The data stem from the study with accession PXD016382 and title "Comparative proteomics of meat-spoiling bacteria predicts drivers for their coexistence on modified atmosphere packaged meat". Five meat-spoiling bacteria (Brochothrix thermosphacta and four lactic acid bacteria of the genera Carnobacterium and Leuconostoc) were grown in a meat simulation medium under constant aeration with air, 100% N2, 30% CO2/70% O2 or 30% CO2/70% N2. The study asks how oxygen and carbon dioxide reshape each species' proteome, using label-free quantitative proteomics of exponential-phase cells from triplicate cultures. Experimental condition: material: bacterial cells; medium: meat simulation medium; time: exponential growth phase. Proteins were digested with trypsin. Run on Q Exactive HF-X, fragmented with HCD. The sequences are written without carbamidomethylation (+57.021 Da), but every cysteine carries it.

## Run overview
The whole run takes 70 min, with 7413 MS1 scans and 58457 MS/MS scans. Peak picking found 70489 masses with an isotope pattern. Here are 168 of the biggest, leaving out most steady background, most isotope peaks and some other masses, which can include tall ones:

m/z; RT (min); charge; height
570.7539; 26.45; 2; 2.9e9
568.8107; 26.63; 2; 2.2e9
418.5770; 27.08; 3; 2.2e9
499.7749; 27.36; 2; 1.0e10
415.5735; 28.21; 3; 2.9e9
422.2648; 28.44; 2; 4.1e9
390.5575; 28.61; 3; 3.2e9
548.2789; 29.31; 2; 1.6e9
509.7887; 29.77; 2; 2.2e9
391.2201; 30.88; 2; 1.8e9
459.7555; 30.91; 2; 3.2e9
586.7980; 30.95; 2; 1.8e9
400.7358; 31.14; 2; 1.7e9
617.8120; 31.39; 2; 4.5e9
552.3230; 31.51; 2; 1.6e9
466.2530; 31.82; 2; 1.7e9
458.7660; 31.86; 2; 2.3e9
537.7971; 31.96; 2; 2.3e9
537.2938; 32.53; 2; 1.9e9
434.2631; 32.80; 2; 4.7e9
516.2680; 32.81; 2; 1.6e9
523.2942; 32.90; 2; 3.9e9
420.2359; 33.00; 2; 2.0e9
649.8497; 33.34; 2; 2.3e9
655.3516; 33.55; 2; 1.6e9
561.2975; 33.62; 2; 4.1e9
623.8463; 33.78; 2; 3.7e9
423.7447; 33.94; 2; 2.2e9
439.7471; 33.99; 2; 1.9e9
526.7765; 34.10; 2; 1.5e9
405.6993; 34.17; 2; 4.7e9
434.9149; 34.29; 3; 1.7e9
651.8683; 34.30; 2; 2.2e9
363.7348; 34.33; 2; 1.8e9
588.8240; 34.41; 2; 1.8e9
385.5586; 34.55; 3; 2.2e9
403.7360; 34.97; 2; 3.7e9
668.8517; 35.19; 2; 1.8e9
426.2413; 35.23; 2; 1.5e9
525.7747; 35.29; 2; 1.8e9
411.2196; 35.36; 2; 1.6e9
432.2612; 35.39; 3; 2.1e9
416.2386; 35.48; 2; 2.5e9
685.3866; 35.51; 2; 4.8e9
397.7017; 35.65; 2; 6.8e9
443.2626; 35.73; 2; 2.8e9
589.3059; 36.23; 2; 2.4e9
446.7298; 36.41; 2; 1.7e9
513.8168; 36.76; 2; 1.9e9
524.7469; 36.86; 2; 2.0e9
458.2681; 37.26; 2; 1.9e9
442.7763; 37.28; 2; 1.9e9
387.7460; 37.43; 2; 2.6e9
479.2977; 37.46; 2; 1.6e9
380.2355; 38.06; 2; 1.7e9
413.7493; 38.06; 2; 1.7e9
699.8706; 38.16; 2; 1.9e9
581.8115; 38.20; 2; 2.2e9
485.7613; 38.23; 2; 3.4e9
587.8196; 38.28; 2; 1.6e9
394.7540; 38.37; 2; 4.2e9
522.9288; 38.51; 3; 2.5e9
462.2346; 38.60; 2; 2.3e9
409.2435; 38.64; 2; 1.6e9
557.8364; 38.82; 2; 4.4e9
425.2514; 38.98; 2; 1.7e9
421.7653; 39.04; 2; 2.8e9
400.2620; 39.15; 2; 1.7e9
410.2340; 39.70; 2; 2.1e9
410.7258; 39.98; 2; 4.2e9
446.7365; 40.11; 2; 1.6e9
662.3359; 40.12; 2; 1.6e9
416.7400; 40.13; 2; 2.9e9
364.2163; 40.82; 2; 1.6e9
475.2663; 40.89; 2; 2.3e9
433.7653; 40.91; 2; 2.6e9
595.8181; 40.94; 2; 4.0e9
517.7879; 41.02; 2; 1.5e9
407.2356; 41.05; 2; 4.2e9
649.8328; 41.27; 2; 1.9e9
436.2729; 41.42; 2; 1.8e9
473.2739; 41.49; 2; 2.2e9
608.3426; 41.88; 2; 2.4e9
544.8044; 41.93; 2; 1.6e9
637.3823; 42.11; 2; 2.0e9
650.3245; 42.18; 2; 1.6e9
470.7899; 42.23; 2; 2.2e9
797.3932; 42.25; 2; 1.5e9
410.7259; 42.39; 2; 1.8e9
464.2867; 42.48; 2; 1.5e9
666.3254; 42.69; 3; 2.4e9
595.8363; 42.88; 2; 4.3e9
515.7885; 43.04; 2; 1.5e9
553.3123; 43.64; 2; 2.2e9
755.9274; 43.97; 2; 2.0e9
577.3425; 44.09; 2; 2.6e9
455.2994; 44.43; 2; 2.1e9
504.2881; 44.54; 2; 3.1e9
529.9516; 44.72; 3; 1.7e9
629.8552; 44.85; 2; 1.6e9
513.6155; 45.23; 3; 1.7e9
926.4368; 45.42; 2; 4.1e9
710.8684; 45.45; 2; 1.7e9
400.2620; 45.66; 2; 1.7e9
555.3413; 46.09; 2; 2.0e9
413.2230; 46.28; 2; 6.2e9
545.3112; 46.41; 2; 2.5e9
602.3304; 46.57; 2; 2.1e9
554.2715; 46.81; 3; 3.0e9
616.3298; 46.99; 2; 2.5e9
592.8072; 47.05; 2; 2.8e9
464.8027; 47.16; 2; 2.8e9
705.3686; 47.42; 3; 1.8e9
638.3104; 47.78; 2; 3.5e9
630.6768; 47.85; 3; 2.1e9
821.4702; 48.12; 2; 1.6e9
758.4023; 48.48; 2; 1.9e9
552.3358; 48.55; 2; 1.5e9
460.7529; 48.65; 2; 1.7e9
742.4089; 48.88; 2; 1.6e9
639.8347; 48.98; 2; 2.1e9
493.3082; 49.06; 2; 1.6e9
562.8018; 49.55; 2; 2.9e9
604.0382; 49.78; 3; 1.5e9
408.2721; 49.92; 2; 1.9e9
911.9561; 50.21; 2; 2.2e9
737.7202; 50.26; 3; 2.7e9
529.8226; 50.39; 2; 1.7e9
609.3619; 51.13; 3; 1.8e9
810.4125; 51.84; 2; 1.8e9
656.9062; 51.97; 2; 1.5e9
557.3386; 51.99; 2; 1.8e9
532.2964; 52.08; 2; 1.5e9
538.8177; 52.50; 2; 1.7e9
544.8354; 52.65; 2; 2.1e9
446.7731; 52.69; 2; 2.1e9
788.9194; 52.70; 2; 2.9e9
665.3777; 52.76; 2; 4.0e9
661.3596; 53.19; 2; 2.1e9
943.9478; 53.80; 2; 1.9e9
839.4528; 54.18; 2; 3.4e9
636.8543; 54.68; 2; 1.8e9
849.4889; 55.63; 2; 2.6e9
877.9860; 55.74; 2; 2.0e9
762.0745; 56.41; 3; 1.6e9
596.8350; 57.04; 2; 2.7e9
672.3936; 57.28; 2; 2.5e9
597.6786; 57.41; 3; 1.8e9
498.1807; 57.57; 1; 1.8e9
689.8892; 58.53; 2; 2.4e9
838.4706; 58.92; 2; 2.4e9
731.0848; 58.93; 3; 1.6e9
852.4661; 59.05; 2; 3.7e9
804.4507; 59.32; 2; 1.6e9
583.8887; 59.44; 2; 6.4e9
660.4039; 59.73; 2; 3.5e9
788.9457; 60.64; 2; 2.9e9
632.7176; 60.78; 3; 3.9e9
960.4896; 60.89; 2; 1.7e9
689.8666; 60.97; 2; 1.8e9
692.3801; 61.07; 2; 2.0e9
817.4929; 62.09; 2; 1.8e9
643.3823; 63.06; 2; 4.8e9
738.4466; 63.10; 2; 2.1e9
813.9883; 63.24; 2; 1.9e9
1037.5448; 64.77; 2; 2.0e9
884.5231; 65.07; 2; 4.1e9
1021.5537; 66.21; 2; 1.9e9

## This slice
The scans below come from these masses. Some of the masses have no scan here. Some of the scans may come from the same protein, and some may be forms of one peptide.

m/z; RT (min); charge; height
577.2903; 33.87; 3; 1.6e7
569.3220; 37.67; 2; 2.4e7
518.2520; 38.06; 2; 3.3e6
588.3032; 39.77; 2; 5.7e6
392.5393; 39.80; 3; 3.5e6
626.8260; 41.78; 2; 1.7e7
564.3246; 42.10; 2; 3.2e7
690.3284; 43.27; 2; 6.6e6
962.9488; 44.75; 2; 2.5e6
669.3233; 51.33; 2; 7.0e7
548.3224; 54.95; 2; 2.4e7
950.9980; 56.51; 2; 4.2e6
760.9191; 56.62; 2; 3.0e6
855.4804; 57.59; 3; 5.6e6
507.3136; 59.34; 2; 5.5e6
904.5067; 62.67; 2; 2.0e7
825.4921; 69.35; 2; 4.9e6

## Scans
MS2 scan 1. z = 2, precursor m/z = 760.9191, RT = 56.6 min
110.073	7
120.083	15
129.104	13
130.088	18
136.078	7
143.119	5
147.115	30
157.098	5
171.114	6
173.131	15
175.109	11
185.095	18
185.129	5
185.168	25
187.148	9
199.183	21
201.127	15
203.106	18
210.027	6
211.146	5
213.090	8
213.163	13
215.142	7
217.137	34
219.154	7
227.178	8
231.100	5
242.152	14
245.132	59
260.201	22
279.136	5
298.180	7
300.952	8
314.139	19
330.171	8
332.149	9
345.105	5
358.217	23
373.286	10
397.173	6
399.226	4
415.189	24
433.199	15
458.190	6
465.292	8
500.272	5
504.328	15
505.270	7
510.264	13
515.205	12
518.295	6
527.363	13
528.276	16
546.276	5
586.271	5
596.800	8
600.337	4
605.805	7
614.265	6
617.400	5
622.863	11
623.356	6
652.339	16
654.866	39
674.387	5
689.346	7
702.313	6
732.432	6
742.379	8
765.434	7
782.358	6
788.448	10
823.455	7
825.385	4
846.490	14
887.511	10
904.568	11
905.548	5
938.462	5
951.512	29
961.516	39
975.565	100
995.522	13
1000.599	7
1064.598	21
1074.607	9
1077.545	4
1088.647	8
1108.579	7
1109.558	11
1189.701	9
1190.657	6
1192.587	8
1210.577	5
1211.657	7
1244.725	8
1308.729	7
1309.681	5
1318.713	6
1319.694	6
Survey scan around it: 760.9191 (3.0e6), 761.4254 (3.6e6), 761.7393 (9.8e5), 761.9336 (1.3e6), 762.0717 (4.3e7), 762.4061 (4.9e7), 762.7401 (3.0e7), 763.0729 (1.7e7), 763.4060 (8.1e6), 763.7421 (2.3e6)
Fragment annotation: 147.12: y1 +K, 505.27: y4 +EQT, 652.34: y5 +F, 975.57: y8 +PLI, 1088.65: y9 +L, 1189.70: y10 +T, 203.11: b2 +TT, 332.15: b3 +E, 433.20: b4 +T, 129.10: y1-H2O, 130.09: y1-NH3, 358.22: y3-H2O, 185.10: b2-H2O, 314.14: b3-H2O, 415.19: b4-H2O, 528.28: b5-H2O, 175.11: a2, 120.08: immonium F
Leading candidate: TTETLPLIFEQTK (90%)
Protein: Probable glycine dehydrogenase (decarboxylating) subunit 2 (gcvPB, A0A2X0QD22)
Probable co-eluting peptide: IITHPNFNGNTLDNDIMLIK (3+, m/z 761.74): 227.18: b2, 260.20: y2, 373.29: y3, 465.29: b4, 504.33: y4, 823.46: b7, 846.49: y7, 961.52: y8, 1074.61: y9

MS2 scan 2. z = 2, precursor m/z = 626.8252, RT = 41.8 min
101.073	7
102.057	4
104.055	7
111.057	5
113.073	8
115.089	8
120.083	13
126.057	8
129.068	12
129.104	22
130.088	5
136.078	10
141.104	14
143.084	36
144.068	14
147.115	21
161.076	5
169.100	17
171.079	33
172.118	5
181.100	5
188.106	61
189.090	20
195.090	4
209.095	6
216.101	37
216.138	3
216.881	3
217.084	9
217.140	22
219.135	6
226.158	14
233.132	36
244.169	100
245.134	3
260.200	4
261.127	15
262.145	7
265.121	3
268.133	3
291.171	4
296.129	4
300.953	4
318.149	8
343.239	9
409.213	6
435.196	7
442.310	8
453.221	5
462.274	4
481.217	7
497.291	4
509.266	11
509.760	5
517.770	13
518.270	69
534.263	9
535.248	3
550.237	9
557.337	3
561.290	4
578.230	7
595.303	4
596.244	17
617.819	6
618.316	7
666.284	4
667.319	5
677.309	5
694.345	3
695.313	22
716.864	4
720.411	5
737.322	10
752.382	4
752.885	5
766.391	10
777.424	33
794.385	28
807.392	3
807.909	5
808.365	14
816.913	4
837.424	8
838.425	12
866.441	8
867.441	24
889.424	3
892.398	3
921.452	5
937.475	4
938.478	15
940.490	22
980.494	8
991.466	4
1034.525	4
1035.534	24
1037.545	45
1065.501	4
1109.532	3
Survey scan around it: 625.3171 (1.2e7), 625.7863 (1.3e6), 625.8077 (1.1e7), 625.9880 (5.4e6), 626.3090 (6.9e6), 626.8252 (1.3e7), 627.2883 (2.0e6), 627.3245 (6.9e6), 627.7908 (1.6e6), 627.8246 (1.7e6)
Fragment annotation: 147.12: y1 +K, 244.17: y2 +P, 343.24: y3 +V, 442.31: y4 +V, 557.34: y5 +D, 777.42: y7 +GY, 940.49: y8 +Y, 1037.55: y9 +P, 216.10: b2 +NT, 129.10: y1-H2O, 130.09: y1-NH3, 226.16: y2-H2O, 561.29: y10-NH3++, 296.13: b3-NH3, 892.40: b8-H2O, 991.47: b9-H2O, 188.11: a2, 617.82: precursor-H2O++, 618.32: precursor-NH3++, 318.15: internal PYG, 435.20: internal GYDV, 481.22: internal PYGY, 596.24: internal PYGYD, 695.31: internal PYGYDV, 136.08: immonium Y
Leading candidate: NTPYGYDVVPK (99%)
Protein: Cof-type HAD-IIB family hydrolase (BTBSAS_40132, A0A1D2KMY5)
Probable co-eluting peptide: DTPASQELFDK (2+, m/z 625.81): 217.08: b2, 262.15: y2, 409.21: y3, 866.44: y7, 937.48: y8, 1034.53: y9

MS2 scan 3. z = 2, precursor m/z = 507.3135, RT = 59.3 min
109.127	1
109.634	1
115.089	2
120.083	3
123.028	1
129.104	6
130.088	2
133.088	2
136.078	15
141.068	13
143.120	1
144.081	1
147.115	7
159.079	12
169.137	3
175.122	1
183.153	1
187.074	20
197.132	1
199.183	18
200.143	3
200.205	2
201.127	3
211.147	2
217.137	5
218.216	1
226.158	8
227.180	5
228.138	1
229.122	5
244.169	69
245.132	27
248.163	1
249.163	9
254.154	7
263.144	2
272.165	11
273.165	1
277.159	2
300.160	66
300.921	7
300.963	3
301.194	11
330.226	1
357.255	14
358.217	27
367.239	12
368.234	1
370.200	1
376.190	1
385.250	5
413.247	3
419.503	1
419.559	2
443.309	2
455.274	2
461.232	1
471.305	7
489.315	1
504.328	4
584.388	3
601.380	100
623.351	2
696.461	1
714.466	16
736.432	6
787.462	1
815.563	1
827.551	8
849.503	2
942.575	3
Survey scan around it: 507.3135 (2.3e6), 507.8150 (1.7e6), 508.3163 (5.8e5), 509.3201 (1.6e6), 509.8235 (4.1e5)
Fragment annotation: 147.12: y1 +K, 244.17: y2 +P, 357.26: y3 +L, 504.33: y4 +F, 601.38: y5 +P, 301.19: y5++, 714.47: y6 +I, 827.55: y7 +L, 942.58: y8 +D, 187.07: b2 +AD, 300.16: b3 +L, 413.25: b4 +I, 129.10: y1-H2O, 130.09: y1-NH3, 226.16: y2-H2O, 849.50: b8-H2O, 159.08: a2, 272.17: a3, 385.25: a4, 183.15: internal IP-CO, 199.18: internal LI-CO, 201.13: internal DL-CO, 211.15: internal IP, 217.14: internal PF-CO, 227.18: internal LI, 229.12: internal DL, 245.13: internal PF, 358.22: internal IPF, 455.27: internal PFLP, 471.31: internal LIPF, 120.08: immonium F
Leading candidate: ADLIPFLPK (99%)
Protein: Probable glycine dehydrogenase (decarboxylating) subunit 2 (gcvPB, A0A2X0QD22)

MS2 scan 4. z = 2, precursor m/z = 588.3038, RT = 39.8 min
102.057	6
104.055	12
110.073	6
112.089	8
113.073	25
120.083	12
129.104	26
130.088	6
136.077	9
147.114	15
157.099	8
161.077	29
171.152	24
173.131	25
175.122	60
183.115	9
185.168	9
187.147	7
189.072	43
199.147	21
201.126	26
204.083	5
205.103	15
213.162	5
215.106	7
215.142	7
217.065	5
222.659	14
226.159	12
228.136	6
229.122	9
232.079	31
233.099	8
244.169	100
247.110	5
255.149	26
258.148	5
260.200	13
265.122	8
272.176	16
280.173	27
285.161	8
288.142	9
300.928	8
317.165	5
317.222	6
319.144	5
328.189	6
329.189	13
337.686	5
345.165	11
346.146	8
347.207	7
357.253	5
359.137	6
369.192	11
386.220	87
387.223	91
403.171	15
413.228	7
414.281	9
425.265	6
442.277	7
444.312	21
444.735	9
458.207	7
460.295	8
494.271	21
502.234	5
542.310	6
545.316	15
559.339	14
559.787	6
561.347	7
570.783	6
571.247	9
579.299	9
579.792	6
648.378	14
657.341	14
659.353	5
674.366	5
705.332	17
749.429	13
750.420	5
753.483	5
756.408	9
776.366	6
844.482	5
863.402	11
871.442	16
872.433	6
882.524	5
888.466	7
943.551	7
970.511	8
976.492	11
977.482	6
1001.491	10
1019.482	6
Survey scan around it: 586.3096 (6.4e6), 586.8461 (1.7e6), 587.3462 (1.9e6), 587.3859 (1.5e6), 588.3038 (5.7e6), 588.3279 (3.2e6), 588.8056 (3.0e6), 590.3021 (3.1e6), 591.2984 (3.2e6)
Fragment annotation: 175.12: y1 +R, 444.31: y3 +LR, 559.34: y4 +D, 674.37: y5 +D, 337.69: y5++, 387.22: y6++ +V, 888.47: y7 +D, 444.74: y7++, 494.27: y8++ +V, 559.79: y9++ +M, 189.07: b2 +GM, 288.14: b3 +V, 403.17: b4 +D, 502.23: b5 +V, 1001.49: b9, 542.31: y4-NH3, 657.34: y5-NH3, 756.41: y6-NH3, 871.44: y7-NH3, 970.51: y8-NH3, 161.08: a2, 579.30: precursor-H2O++, 579.79: precursor-NH3++, 346.15: internal MVD, 104.06: immonium M, 112.09: immonium R-NH3
Leading candidate: GMVDVDDLRR (99%)
Protein: Probable glycine dehydrogenase (decarboxylating) subunit 2 (gcvPB, A0A2X0QD22)

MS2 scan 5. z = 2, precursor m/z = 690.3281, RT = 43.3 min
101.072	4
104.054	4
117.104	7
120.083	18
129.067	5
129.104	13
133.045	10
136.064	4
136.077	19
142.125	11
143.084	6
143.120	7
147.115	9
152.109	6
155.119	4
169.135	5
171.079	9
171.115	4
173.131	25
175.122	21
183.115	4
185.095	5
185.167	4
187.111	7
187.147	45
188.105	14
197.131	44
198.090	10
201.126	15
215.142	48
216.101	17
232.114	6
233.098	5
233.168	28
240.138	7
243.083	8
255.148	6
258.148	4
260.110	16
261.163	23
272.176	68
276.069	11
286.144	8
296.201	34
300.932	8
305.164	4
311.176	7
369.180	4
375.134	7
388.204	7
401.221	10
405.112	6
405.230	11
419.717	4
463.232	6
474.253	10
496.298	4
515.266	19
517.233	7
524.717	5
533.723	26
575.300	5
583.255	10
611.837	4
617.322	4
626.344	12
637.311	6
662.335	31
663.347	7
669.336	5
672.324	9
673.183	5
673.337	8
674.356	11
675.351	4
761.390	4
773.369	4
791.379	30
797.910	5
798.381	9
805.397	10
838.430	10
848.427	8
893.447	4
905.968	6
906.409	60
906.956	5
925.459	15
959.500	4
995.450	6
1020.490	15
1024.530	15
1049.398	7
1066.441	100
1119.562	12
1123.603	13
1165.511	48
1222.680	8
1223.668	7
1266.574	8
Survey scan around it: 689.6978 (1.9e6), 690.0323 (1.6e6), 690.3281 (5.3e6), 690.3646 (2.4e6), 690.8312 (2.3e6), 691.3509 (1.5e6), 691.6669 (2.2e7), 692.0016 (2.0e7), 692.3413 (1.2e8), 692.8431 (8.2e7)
Fragment annotation: 175.12: y1 +R, 272.18: y2 +P, 401.22: y3 +E, 515.27: y4 +N, 662.34: y5 +F, 791.38: y6 +E, 906.41: y7 +D, 1066.44: y8 +C, 533.72: y8++, 1165.51: y9 +V, 583.26: y9++, 215.14: b2 +LT, 255.15: y2-NH3, 773.37: y6-H2O, 524.72: y8-H2O++, 197.13: b2-H2O, 296.20: b3-H2O, 187.15: a2, 173.13: internal TV-CO, 183.12: internal TV-H2O, 201.13: internal TV, 232.11: internal VC-CO, 260.11: internal VC, 276.07: internal CD, 405.11: internal CDE, 120.08: immonium F, 133.05: immonium C(cam)
Leading candidate: LTVCDEFNEPR (99%)
Protein: PDZ domain-containing protein (CNY62_07095, A0A1D2LB17)

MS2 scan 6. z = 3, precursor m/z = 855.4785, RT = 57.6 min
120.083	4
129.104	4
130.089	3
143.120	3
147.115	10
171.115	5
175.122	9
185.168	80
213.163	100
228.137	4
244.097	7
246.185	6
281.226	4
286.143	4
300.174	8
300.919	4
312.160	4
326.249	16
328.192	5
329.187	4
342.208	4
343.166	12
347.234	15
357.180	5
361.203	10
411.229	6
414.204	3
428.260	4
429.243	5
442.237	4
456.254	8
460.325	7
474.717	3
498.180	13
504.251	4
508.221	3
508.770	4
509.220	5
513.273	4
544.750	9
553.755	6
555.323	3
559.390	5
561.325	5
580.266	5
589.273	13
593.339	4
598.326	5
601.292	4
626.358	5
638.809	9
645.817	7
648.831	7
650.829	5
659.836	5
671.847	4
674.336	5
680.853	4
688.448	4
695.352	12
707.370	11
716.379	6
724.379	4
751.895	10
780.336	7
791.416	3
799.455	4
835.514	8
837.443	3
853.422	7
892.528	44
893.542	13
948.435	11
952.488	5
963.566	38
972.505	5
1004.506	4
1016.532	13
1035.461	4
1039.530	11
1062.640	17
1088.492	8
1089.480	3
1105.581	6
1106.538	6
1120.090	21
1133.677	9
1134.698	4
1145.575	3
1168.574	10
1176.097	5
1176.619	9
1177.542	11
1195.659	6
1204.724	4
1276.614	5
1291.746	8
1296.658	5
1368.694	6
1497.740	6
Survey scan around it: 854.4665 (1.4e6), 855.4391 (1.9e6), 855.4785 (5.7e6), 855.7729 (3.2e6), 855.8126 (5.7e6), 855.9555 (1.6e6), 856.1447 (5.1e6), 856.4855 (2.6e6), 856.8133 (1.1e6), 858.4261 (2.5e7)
Fragment annotation: 147.12: y1 +K, 246.19: y2 +V, 347.23: y3 +T, 559.39: y5 +VI, 892.53: y8 +GFE, 963.57: y9 +A, 1062.64: y10 +V, 1133.68: y11 +A, 1291.75: y13 +SA, 1120.09: y23++, 213.16: b2 +VI, 326.25: b3 +I, 1105.58: b11, 680.85: b14++ +PAS, 716.38: b15++ +A, 751.90: b16++ +A, 129.10: y1-H2O, 130.09: y1-NH3, 671.85: b14-H2O++, 707.37: b15-H2O++, 185.17: a2, 143.12: internal AV-CO, 171.12: internal AV, 228.14: internal VAG, 329.19: internal SAAV, 508.22: internal PDSAH, 120.08: immonium F
Leading candidate: VIIPDSAHGTNPASAAVAGFEVITVK (99%)
Protein: Probable glycine dehydrogenase (decarboxylating) subunit 2 (gcvPB, A0A2X0QD22)
Probable co-eluting peptide: VIESLESVEMAEFVK (2+, m/z 855.44): 342.21: b3, 429.24: b4, 593.34: y5, 724.38: y6, 853.42: y7, 1039.53: y9, 1168.57: y10, 1368.69: y12, 1497.74: y13

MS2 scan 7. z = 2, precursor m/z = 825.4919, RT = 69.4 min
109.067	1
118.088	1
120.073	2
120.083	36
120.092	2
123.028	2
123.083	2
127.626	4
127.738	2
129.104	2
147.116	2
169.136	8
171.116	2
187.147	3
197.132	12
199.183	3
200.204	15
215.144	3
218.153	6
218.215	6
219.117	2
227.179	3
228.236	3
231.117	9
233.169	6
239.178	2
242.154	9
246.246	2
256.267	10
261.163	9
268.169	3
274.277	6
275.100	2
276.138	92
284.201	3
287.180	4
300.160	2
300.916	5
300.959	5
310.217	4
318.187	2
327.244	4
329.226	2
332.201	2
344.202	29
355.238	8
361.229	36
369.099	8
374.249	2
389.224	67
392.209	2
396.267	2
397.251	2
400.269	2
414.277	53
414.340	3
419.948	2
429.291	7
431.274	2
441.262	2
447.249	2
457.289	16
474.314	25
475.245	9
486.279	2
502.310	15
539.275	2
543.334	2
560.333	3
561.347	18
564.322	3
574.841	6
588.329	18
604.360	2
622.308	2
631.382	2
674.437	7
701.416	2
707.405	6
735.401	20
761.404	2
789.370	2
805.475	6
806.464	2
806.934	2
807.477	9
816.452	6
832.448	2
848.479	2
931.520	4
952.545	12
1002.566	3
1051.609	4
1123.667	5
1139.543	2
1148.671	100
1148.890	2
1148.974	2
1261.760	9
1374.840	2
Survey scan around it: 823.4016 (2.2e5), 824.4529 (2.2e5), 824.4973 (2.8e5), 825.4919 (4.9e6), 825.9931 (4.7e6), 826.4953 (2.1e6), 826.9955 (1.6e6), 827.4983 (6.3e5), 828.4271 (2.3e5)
Fragment annotation: 147.12: y1 +K, 218.15: y2 +A, 414.28: y4 +PV, 561.35: y5 +F, 674.44: y6 +L, 805.48: y7 +M, 952.55: y8 +F, 1051.61: y9 +V, 1148.67: y10 +P, 574.84: y10++, 1261.76: y11 +L, 631.38: y11++, 1374.84: y12 +L, 276.14: b3 +GAF, 389.22: b4 +L, 502.31: b5 +L, 129.10: y1-H2O, 396.27: y4-H2O, 397.25: y4-NH3, 361.23: a4, 474.31: a5, 169.14: internal PV-CO, 171.12: internal VA, 197.13: internal PV, 199.18: internal LL-CO, 219.12: internal AF, 227.18: internal LL, 233.17: internal FL-CO, 261.16: internal FL, 268.17: internal PVA, 310.22: internal LPV, 332.20: internal AFL, 344.20: internal PVF, 374.25: internal FLL, 392.21: internal FML, 457.29: internal LPVF, 475.25: internal PVFM, 539.28: internal FMLF, 588.33: internal PVFML, 735.40: internal PVFMLF, 120.08: immonium F
Leading candidate: GAFLLPVFMLFPVAK (99%)
Protein: PDZ domain-containing protein (CNY62_07095, A0A1D2LB17)

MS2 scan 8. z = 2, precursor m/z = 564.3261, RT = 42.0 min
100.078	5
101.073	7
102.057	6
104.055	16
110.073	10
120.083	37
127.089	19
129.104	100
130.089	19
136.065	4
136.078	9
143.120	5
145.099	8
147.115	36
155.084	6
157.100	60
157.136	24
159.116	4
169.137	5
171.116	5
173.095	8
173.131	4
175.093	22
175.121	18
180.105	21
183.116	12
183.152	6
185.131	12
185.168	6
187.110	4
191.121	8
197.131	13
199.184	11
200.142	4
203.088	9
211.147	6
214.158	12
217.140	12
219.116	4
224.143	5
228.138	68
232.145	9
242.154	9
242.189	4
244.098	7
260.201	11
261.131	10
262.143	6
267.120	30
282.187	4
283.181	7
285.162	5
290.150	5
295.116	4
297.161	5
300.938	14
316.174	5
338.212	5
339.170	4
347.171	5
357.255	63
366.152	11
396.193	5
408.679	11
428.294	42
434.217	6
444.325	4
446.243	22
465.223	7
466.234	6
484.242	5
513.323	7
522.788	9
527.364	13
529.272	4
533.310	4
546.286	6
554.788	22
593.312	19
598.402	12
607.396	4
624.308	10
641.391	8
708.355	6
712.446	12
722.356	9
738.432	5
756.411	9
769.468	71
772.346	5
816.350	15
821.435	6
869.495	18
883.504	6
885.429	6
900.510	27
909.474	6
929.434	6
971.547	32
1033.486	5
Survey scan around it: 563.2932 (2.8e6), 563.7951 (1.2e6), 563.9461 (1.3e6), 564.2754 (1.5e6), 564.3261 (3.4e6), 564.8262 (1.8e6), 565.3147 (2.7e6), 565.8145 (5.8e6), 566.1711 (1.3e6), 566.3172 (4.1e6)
Fragment annotation: 147.12: y1 +K, 260.20: y2 +L, 357.26: y3 +P, 428.29: y4 +A, 527.36: y5 +V, 598.40: y6 +A, 712.45: y7 +N, 769.47: y8 +G, 900.51: y9 +M, 971.55: y10 +A, 157.10: b2 +GV, 228.14: b3 +A, 130.09: y1-NH3, 242.19: y2-H2O, 129.10: a2, 200.14: a3, 143.12: internal VA-CO, 171.12: internal VA, 175.09: internal AM-CO, 183.15: internal PL-CO, 203.09: internal AM, 211.15: internal PL, 242.15: internal AVA, 282.19: internal APL, 285.16: internal NAV, 104.06: immonium M
Leading candidate: GVAMGNAVAPLK (99%)
Protein: Cof-type HAD-IIB family hydrolase (BTBSAS_40132, A0A1D2KMY5)

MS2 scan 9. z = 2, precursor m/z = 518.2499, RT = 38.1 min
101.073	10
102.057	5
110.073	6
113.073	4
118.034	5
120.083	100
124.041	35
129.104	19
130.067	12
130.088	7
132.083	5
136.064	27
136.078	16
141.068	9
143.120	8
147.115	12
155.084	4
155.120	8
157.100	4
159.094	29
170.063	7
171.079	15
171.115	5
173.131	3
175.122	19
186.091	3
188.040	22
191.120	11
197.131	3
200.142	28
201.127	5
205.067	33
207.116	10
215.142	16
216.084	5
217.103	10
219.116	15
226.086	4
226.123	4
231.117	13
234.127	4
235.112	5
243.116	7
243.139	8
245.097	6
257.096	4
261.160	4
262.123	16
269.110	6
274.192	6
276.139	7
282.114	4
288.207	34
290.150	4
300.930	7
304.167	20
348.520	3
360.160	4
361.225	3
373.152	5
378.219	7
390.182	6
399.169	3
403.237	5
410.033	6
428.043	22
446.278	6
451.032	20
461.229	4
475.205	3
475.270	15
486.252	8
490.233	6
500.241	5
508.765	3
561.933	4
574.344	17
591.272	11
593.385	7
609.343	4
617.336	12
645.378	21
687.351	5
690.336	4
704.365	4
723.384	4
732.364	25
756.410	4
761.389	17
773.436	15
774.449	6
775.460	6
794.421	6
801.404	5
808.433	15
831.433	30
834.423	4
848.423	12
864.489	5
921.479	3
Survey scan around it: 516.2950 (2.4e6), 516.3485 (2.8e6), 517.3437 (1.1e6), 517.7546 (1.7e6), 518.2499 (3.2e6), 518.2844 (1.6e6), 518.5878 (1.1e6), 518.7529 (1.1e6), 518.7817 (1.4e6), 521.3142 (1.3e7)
Fragment annotation: 175.12: y1 +R, 288.21: y2 +L, 403.24: y3 +D, 617.34: y5 +VD, 732.36: y6 +D, 831.43: y7 +V, 205.07: b2 +GM[Oxidation], 141.07: b2-CH4SO, 276.14: a3, 486.25: precursor-CH4SO++
Leading candidate: GM[Oxidation]VDVDDLR (99%)
Protein: Probable glycine dehydrogenase (decarboxylating) subunit 2 (gcvPB, A0A2X0QD22)
Probable co-eluting peptide: WSGLTADER (2+, m/z 517.76): 304.17: y2, 490.23: y4, 704.37: y6, 761.39: y7, 848.42: y8

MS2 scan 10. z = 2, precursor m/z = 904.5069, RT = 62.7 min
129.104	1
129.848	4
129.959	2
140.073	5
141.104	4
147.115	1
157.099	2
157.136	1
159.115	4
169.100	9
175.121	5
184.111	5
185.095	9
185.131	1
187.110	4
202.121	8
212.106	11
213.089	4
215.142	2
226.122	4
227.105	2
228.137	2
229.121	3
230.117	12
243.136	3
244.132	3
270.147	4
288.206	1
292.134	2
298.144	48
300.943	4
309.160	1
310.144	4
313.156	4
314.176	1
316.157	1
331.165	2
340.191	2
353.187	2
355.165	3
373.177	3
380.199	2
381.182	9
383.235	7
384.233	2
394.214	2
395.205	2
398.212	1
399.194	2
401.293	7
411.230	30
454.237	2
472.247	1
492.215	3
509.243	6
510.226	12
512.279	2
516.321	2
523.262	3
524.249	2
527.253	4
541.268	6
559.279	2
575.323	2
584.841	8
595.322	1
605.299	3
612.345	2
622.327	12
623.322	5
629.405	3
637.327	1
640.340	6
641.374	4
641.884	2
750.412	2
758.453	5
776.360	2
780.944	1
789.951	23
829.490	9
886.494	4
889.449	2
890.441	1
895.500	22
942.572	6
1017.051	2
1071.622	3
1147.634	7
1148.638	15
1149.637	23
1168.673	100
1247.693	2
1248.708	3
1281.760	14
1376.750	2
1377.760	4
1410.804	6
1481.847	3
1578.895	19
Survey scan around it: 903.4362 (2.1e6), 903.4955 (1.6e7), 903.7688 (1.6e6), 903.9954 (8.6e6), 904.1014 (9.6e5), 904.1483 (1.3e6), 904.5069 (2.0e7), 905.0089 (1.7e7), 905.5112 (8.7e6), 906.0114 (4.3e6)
Fragment annotation: 175.12: y1 +R, 288.21: y2 +I, 401.29: y3 +L, 516.32: y4 +D, 629.41: y5 +L, 758.45: y6 +E, 829.49: y7 +A, 942.57: y8 +L, 1071.62: y9 +E, 1168.67: y10 +P, 584.84: y10++, 1281.76: y11 +L, 1410.80: y12 +E, 1481.85: y13 +A, 1578.90: y14 +P, 789.95: y14++, 230.12: b2 +QT, 398.21: b4 +PA, 527.25: b5 +E, 640.34: b6 +L, 780.94: y14-H2O++, 212.11: b2-H2O, 213.09: b2-NH3, 309.16: b3-H2O, 310.14: b3-NH3, 380.20: b4-H2O, 381.18: b4-NH3, 509.24: b5-H2O, 510.23: b5-NH3, 622.33: b6-H2O, 202.12: a2, 612.35: a6, 895.50: precursor-H2O++, 141.10: internal PA-CO, 157.14: internal LA-CO, 169.10: internal PA, 185.13: internal LA, 215.14: internal EL-CO, 227.11: internal PE, 229.12: internal LD, 243.14: internal EL, 270.15: internal TPA, 298.14: internal PAE, 314.18: internal AEL, 340.19: internal ELP, 399.19: internal TPAE, 411.23: internal PAEL, 637.33: internal PAELPE
Leading candidate: QTPAELPELAELDLIR (99%)
Protein: Probable glycine dehydrogenase (decarboxylating) subunit 2 (gcvPB, A0A2X0QD22)
Probable co-eluting peptide: SVGSVEVPQEAFMAILK (2+, m/z 902.99): 147.12: y1, 187.11: b2, 244.13: b3, 331.17: b4, 559.28: b6, 1147.63: y10

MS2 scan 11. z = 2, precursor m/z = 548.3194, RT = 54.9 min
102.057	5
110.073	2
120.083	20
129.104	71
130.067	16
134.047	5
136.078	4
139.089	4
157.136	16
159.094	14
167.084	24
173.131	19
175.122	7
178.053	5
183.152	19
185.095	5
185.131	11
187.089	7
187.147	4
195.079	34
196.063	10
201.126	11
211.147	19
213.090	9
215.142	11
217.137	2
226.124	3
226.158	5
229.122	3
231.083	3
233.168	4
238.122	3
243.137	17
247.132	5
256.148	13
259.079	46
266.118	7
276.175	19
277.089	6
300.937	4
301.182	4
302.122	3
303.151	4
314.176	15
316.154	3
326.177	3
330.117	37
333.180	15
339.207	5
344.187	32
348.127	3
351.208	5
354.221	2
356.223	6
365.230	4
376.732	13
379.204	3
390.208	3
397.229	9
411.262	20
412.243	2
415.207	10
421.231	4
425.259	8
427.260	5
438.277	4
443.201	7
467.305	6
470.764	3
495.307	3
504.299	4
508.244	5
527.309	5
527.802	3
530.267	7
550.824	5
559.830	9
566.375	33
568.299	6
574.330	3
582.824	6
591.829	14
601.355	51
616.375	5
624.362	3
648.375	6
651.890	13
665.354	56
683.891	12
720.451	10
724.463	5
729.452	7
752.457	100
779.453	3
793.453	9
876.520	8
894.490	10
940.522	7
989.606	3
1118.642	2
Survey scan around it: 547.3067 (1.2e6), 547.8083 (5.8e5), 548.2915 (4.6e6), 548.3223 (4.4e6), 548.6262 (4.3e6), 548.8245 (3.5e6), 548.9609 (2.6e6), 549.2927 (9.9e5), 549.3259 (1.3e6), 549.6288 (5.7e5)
Fragment annotation: 134.05: y1 +D, 247.13: y2 +L, 344.19: y3 +P, 530.27: y4 +W, 226.16: b2 +KP, 354.22: b3 +Q, 467.31: b4 +I, 566.38: b5 +V, 752.46: b6 +W, 376.73: b6++, 425.26: b7++ +P, 229.12: y2-H2O, 326.18: y3-H2O, 724.46: a6, 339.21: internal PQI, 397.23: internal WPL, 438.28: internal PQIV, 527.31: internal QIVW, 624.36: internal PQIVW, 159.09: immonium W
Leading candidate: KPQIVWPLD (90%)
Protein: Probable glycine dehydrogenase (decarboxylating) subunit 2 (gcvPB, A0A2X0QD22)

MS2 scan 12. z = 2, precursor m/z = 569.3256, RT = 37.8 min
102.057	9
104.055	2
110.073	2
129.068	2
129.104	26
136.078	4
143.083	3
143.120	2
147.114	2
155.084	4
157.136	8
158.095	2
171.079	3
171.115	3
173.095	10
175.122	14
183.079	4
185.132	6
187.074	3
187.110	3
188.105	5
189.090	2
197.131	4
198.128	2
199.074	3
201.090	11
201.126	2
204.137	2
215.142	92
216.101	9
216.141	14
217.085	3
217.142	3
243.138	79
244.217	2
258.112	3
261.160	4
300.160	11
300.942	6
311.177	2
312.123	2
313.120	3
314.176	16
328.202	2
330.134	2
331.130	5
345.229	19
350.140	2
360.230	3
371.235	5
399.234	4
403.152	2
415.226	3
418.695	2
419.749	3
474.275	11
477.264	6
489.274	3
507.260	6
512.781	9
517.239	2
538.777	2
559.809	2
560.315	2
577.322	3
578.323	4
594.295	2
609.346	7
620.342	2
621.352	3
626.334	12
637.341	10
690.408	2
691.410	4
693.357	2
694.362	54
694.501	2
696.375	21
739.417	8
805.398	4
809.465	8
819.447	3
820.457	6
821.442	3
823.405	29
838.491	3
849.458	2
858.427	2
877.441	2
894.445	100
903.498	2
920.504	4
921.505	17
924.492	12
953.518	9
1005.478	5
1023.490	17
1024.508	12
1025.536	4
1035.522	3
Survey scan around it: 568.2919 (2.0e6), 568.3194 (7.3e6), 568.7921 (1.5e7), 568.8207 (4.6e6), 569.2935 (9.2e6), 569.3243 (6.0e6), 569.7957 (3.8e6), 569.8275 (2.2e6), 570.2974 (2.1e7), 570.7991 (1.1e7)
Fragment annotation: 147.11: y1 +K, 204.14: y2 +G, 261.16: y3 +G, 360.23: y4 +V, 489.27: y5 +E, 626.33: y6 +H, 739.42: y7 +I, 838.49: y8 +V, 419.75: y8++, 953.52: y9 +D, 477.26: y9++, 512.78: y10++ +A, 185.13: b2 +IA, 300.16: b3 +D, 399.23: b4 +V, 129.10: y1-H2O, 187.11: y2-NH3, 157.14: a2, 371.24: a4, 560.32: precursor-H2O++, 102.06: immonium E, 110.07: immonium H
Leading candidate: IADVIHEVGGK (90%)
Protein: Probable glycine dehydrogenase (decarboxylating) subunit 2 (gcvPB, A0A2X0QD22)
Probable co-eluting peptide: LEAEGYEGIR (2+, m/z 568.79): 175.12: y1, 243.14: b2, 314.18: b3, 345.23: y3, 474.28: y4, 637.34: y5, 694.36: y6, 823.41: y7, 894.45: y8, 1023.49: y9

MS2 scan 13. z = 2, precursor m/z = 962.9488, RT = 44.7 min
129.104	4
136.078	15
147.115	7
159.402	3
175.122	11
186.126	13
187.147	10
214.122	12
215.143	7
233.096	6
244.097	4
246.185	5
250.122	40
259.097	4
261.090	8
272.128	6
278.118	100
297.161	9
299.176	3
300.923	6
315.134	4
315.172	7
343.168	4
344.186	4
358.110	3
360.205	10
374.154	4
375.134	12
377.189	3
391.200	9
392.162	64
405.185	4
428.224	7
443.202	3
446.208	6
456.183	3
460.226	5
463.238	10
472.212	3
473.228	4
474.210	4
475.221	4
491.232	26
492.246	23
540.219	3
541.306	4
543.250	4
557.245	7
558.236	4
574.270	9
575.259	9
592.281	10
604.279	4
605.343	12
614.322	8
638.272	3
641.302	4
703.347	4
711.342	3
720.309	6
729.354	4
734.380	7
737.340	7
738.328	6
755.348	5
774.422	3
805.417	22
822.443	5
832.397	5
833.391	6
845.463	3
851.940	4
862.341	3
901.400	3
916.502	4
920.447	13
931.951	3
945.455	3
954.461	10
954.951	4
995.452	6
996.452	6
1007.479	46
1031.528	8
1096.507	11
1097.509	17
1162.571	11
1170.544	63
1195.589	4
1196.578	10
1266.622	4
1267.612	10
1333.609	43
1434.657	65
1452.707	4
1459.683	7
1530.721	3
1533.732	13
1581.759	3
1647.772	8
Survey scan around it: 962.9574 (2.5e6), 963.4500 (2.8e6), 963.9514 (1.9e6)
Fragment annotation: 175.12: y1 +R, 391.20: y3 +SE, 492.25: y4 +T, 734.38: y6 +EI, 805.42: y7 +A, 920.45: y8 +D, 1007.48: y9 +S, 1170.54: y10 +Y, 1333.61: y11 +Y, 1434.66: y12 +T, 1533.73: y13 +V, 1647.77: y14 +N, 278.12: b2 +NY, 392.16: b3 +N, 491.23: b4 +V, 592.28: b5 +T, 755.35: b6 +Y, 475.22: y4-NH3, 261.09: b2-NH3, 374.15: b3-H2O, 375.13: b3-NH3, 474.21: b4-NH3, 574.27: b5-H2O, 575.26: b5-NH3, 737.34: b6-H2O, 250.12: a2, 463.24: a4, 186.13: internal NV-CO, 187.15: internal IT-CO, 214.12: internal NV, 215.14: internal IT, 297.16: internal NVT-H2O, 315.17: internal NVT, 344.19: internal EIT, 377.19: internal YNV, 136.08: immonium Y
Leading candidate: NYNVTYYSDAEITSER (99%)
Protein: Cof-type HAD-IIB family hydrolase (BTBSAS_40132, A0A1D2KMY5)

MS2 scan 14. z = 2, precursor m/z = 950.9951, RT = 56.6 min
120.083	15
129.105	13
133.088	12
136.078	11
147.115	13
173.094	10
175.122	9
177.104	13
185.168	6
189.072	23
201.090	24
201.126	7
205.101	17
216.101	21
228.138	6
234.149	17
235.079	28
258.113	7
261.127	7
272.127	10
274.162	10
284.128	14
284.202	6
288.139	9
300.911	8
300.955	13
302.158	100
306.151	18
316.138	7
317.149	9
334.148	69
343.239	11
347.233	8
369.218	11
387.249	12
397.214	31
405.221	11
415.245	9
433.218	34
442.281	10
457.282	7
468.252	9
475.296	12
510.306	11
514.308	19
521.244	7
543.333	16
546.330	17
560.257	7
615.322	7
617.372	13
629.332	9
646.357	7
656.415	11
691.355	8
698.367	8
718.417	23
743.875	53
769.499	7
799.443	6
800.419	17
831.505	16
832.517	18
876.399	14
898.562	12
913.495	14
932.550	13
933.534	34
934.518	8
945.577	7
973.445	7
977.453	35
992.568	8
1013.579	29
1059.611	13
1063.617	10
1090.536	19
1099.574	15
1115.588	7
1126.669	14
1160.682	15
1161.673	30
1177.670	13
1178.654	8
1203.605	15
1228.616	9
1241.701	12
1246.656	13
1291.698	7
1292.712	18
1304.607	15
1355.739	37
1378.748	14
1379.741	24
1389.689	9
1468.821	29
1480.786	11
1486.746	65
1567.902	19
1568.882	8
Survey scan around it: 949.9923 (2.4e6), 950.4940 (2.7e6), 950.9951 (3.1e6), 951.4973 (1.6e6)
Fragment annotation: 147.12: y1 +K, 343.24: y3 +PV, 457.28: y4 +N, 514.31: y5 +G, 629.33: y6 +N[Deamidated], 876.40: y8 +SC, 977.45: y9 +T, 1090.54: y10 +I, 1389.69: y13 +GEL, 1486.75: y14 +P, 743.88: y14++, 800.42: y15++ +L, 189.07: b2 +MG, 302.16: b3 +I, 415.25: b4 +L, 698.37: b7 +PGE, 129.11: y1-H2O, 274.16: a3, 387.25: a4, 284.13: internal PGE, 284.20: internal GIL, 397.21: internal LPGE
Leading candidate: MGILPGELITSCN[Deamidated]GNPVK (99%)
Protein: PDZ domain-containing protein (CNY62_07095, A0A1D2LB17)

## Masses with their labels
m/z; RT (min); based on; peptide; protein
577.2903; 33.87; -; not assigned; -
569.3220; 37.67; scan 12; IADVIHEVGGK; gcvPB
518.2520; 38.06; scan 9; GM[Oxidation]VDVDDLR; gcvPB
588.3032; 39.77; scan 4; GMVDVDDLRR; gcvPB
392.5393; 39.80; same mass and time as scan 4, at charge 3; GMVDVDDLRR; gcvPB
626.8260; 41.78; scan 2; NTPYGYDVVPK; Cof-type HAD-IIB family hydrolase (A0A1D2KMY5)
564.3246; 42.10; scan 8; GVAMGNAVAPLK; Cof-type HAD-IIB family hydrolase (A0A1D2KMY5)
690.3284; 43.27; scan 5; LTVCDEFNEPR; PDZ domain-containing protein (A0A1D2LB17)
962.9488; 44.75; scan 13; NYNVTYYSDAEITSER; Cof-type HAD-IIB family hydrolase (A0A1D2KMY5)
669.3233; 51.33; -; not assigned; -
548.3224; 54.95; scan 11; KPQIVWPLD; gcvPB
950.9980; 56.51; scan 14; MGILPGELITSCN[Deamidated]GNPVK; PDZ domain-containing protein (A0A1D2LB17)
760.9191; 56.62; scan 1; TTETLPLIFEQTK; gcvPB
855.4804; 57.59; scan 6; VIIPDSAHGTNPASAAVAGFEVITVK; gcvPB
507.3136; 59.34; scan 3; ADLIPFLPK; gcvPB
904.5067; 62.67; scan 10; QTPAELPELAELDLIR; gcvPB
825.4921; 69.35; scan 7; GAFLLPVFMLFPVAK; PDZ domain-containing protein (A0A1D2LB17)

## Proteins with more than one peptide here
- Scans 1, 3, 4, 6, 9, 10, 11 and 12: 8 peptides of Probable glycine dehydrogenase (decarboxylating) subunit 2 (gcvPB, A0A2X0QD22). These scans cover residues 2-14, 43-58, 166-191, 196-205, 232-242, 293-301 and 478-486 of its 486 residues.
- Scans 2, 8 and 13: 3 peptides of Cof-type HAD-IIB family hydrolase (BTBSAS_40132, A0A1D2KMY5). These scans cover residues 99-114, 170-180 and 221-232 of its 257 residues.
- Scans 5, 7 and 14: 3 peptides of PDZ domain-containing protein (CNY62_07095, A0A1D2LB17). These scans cover residues 188-202, 324-341 and 359-369 of its 402 residues.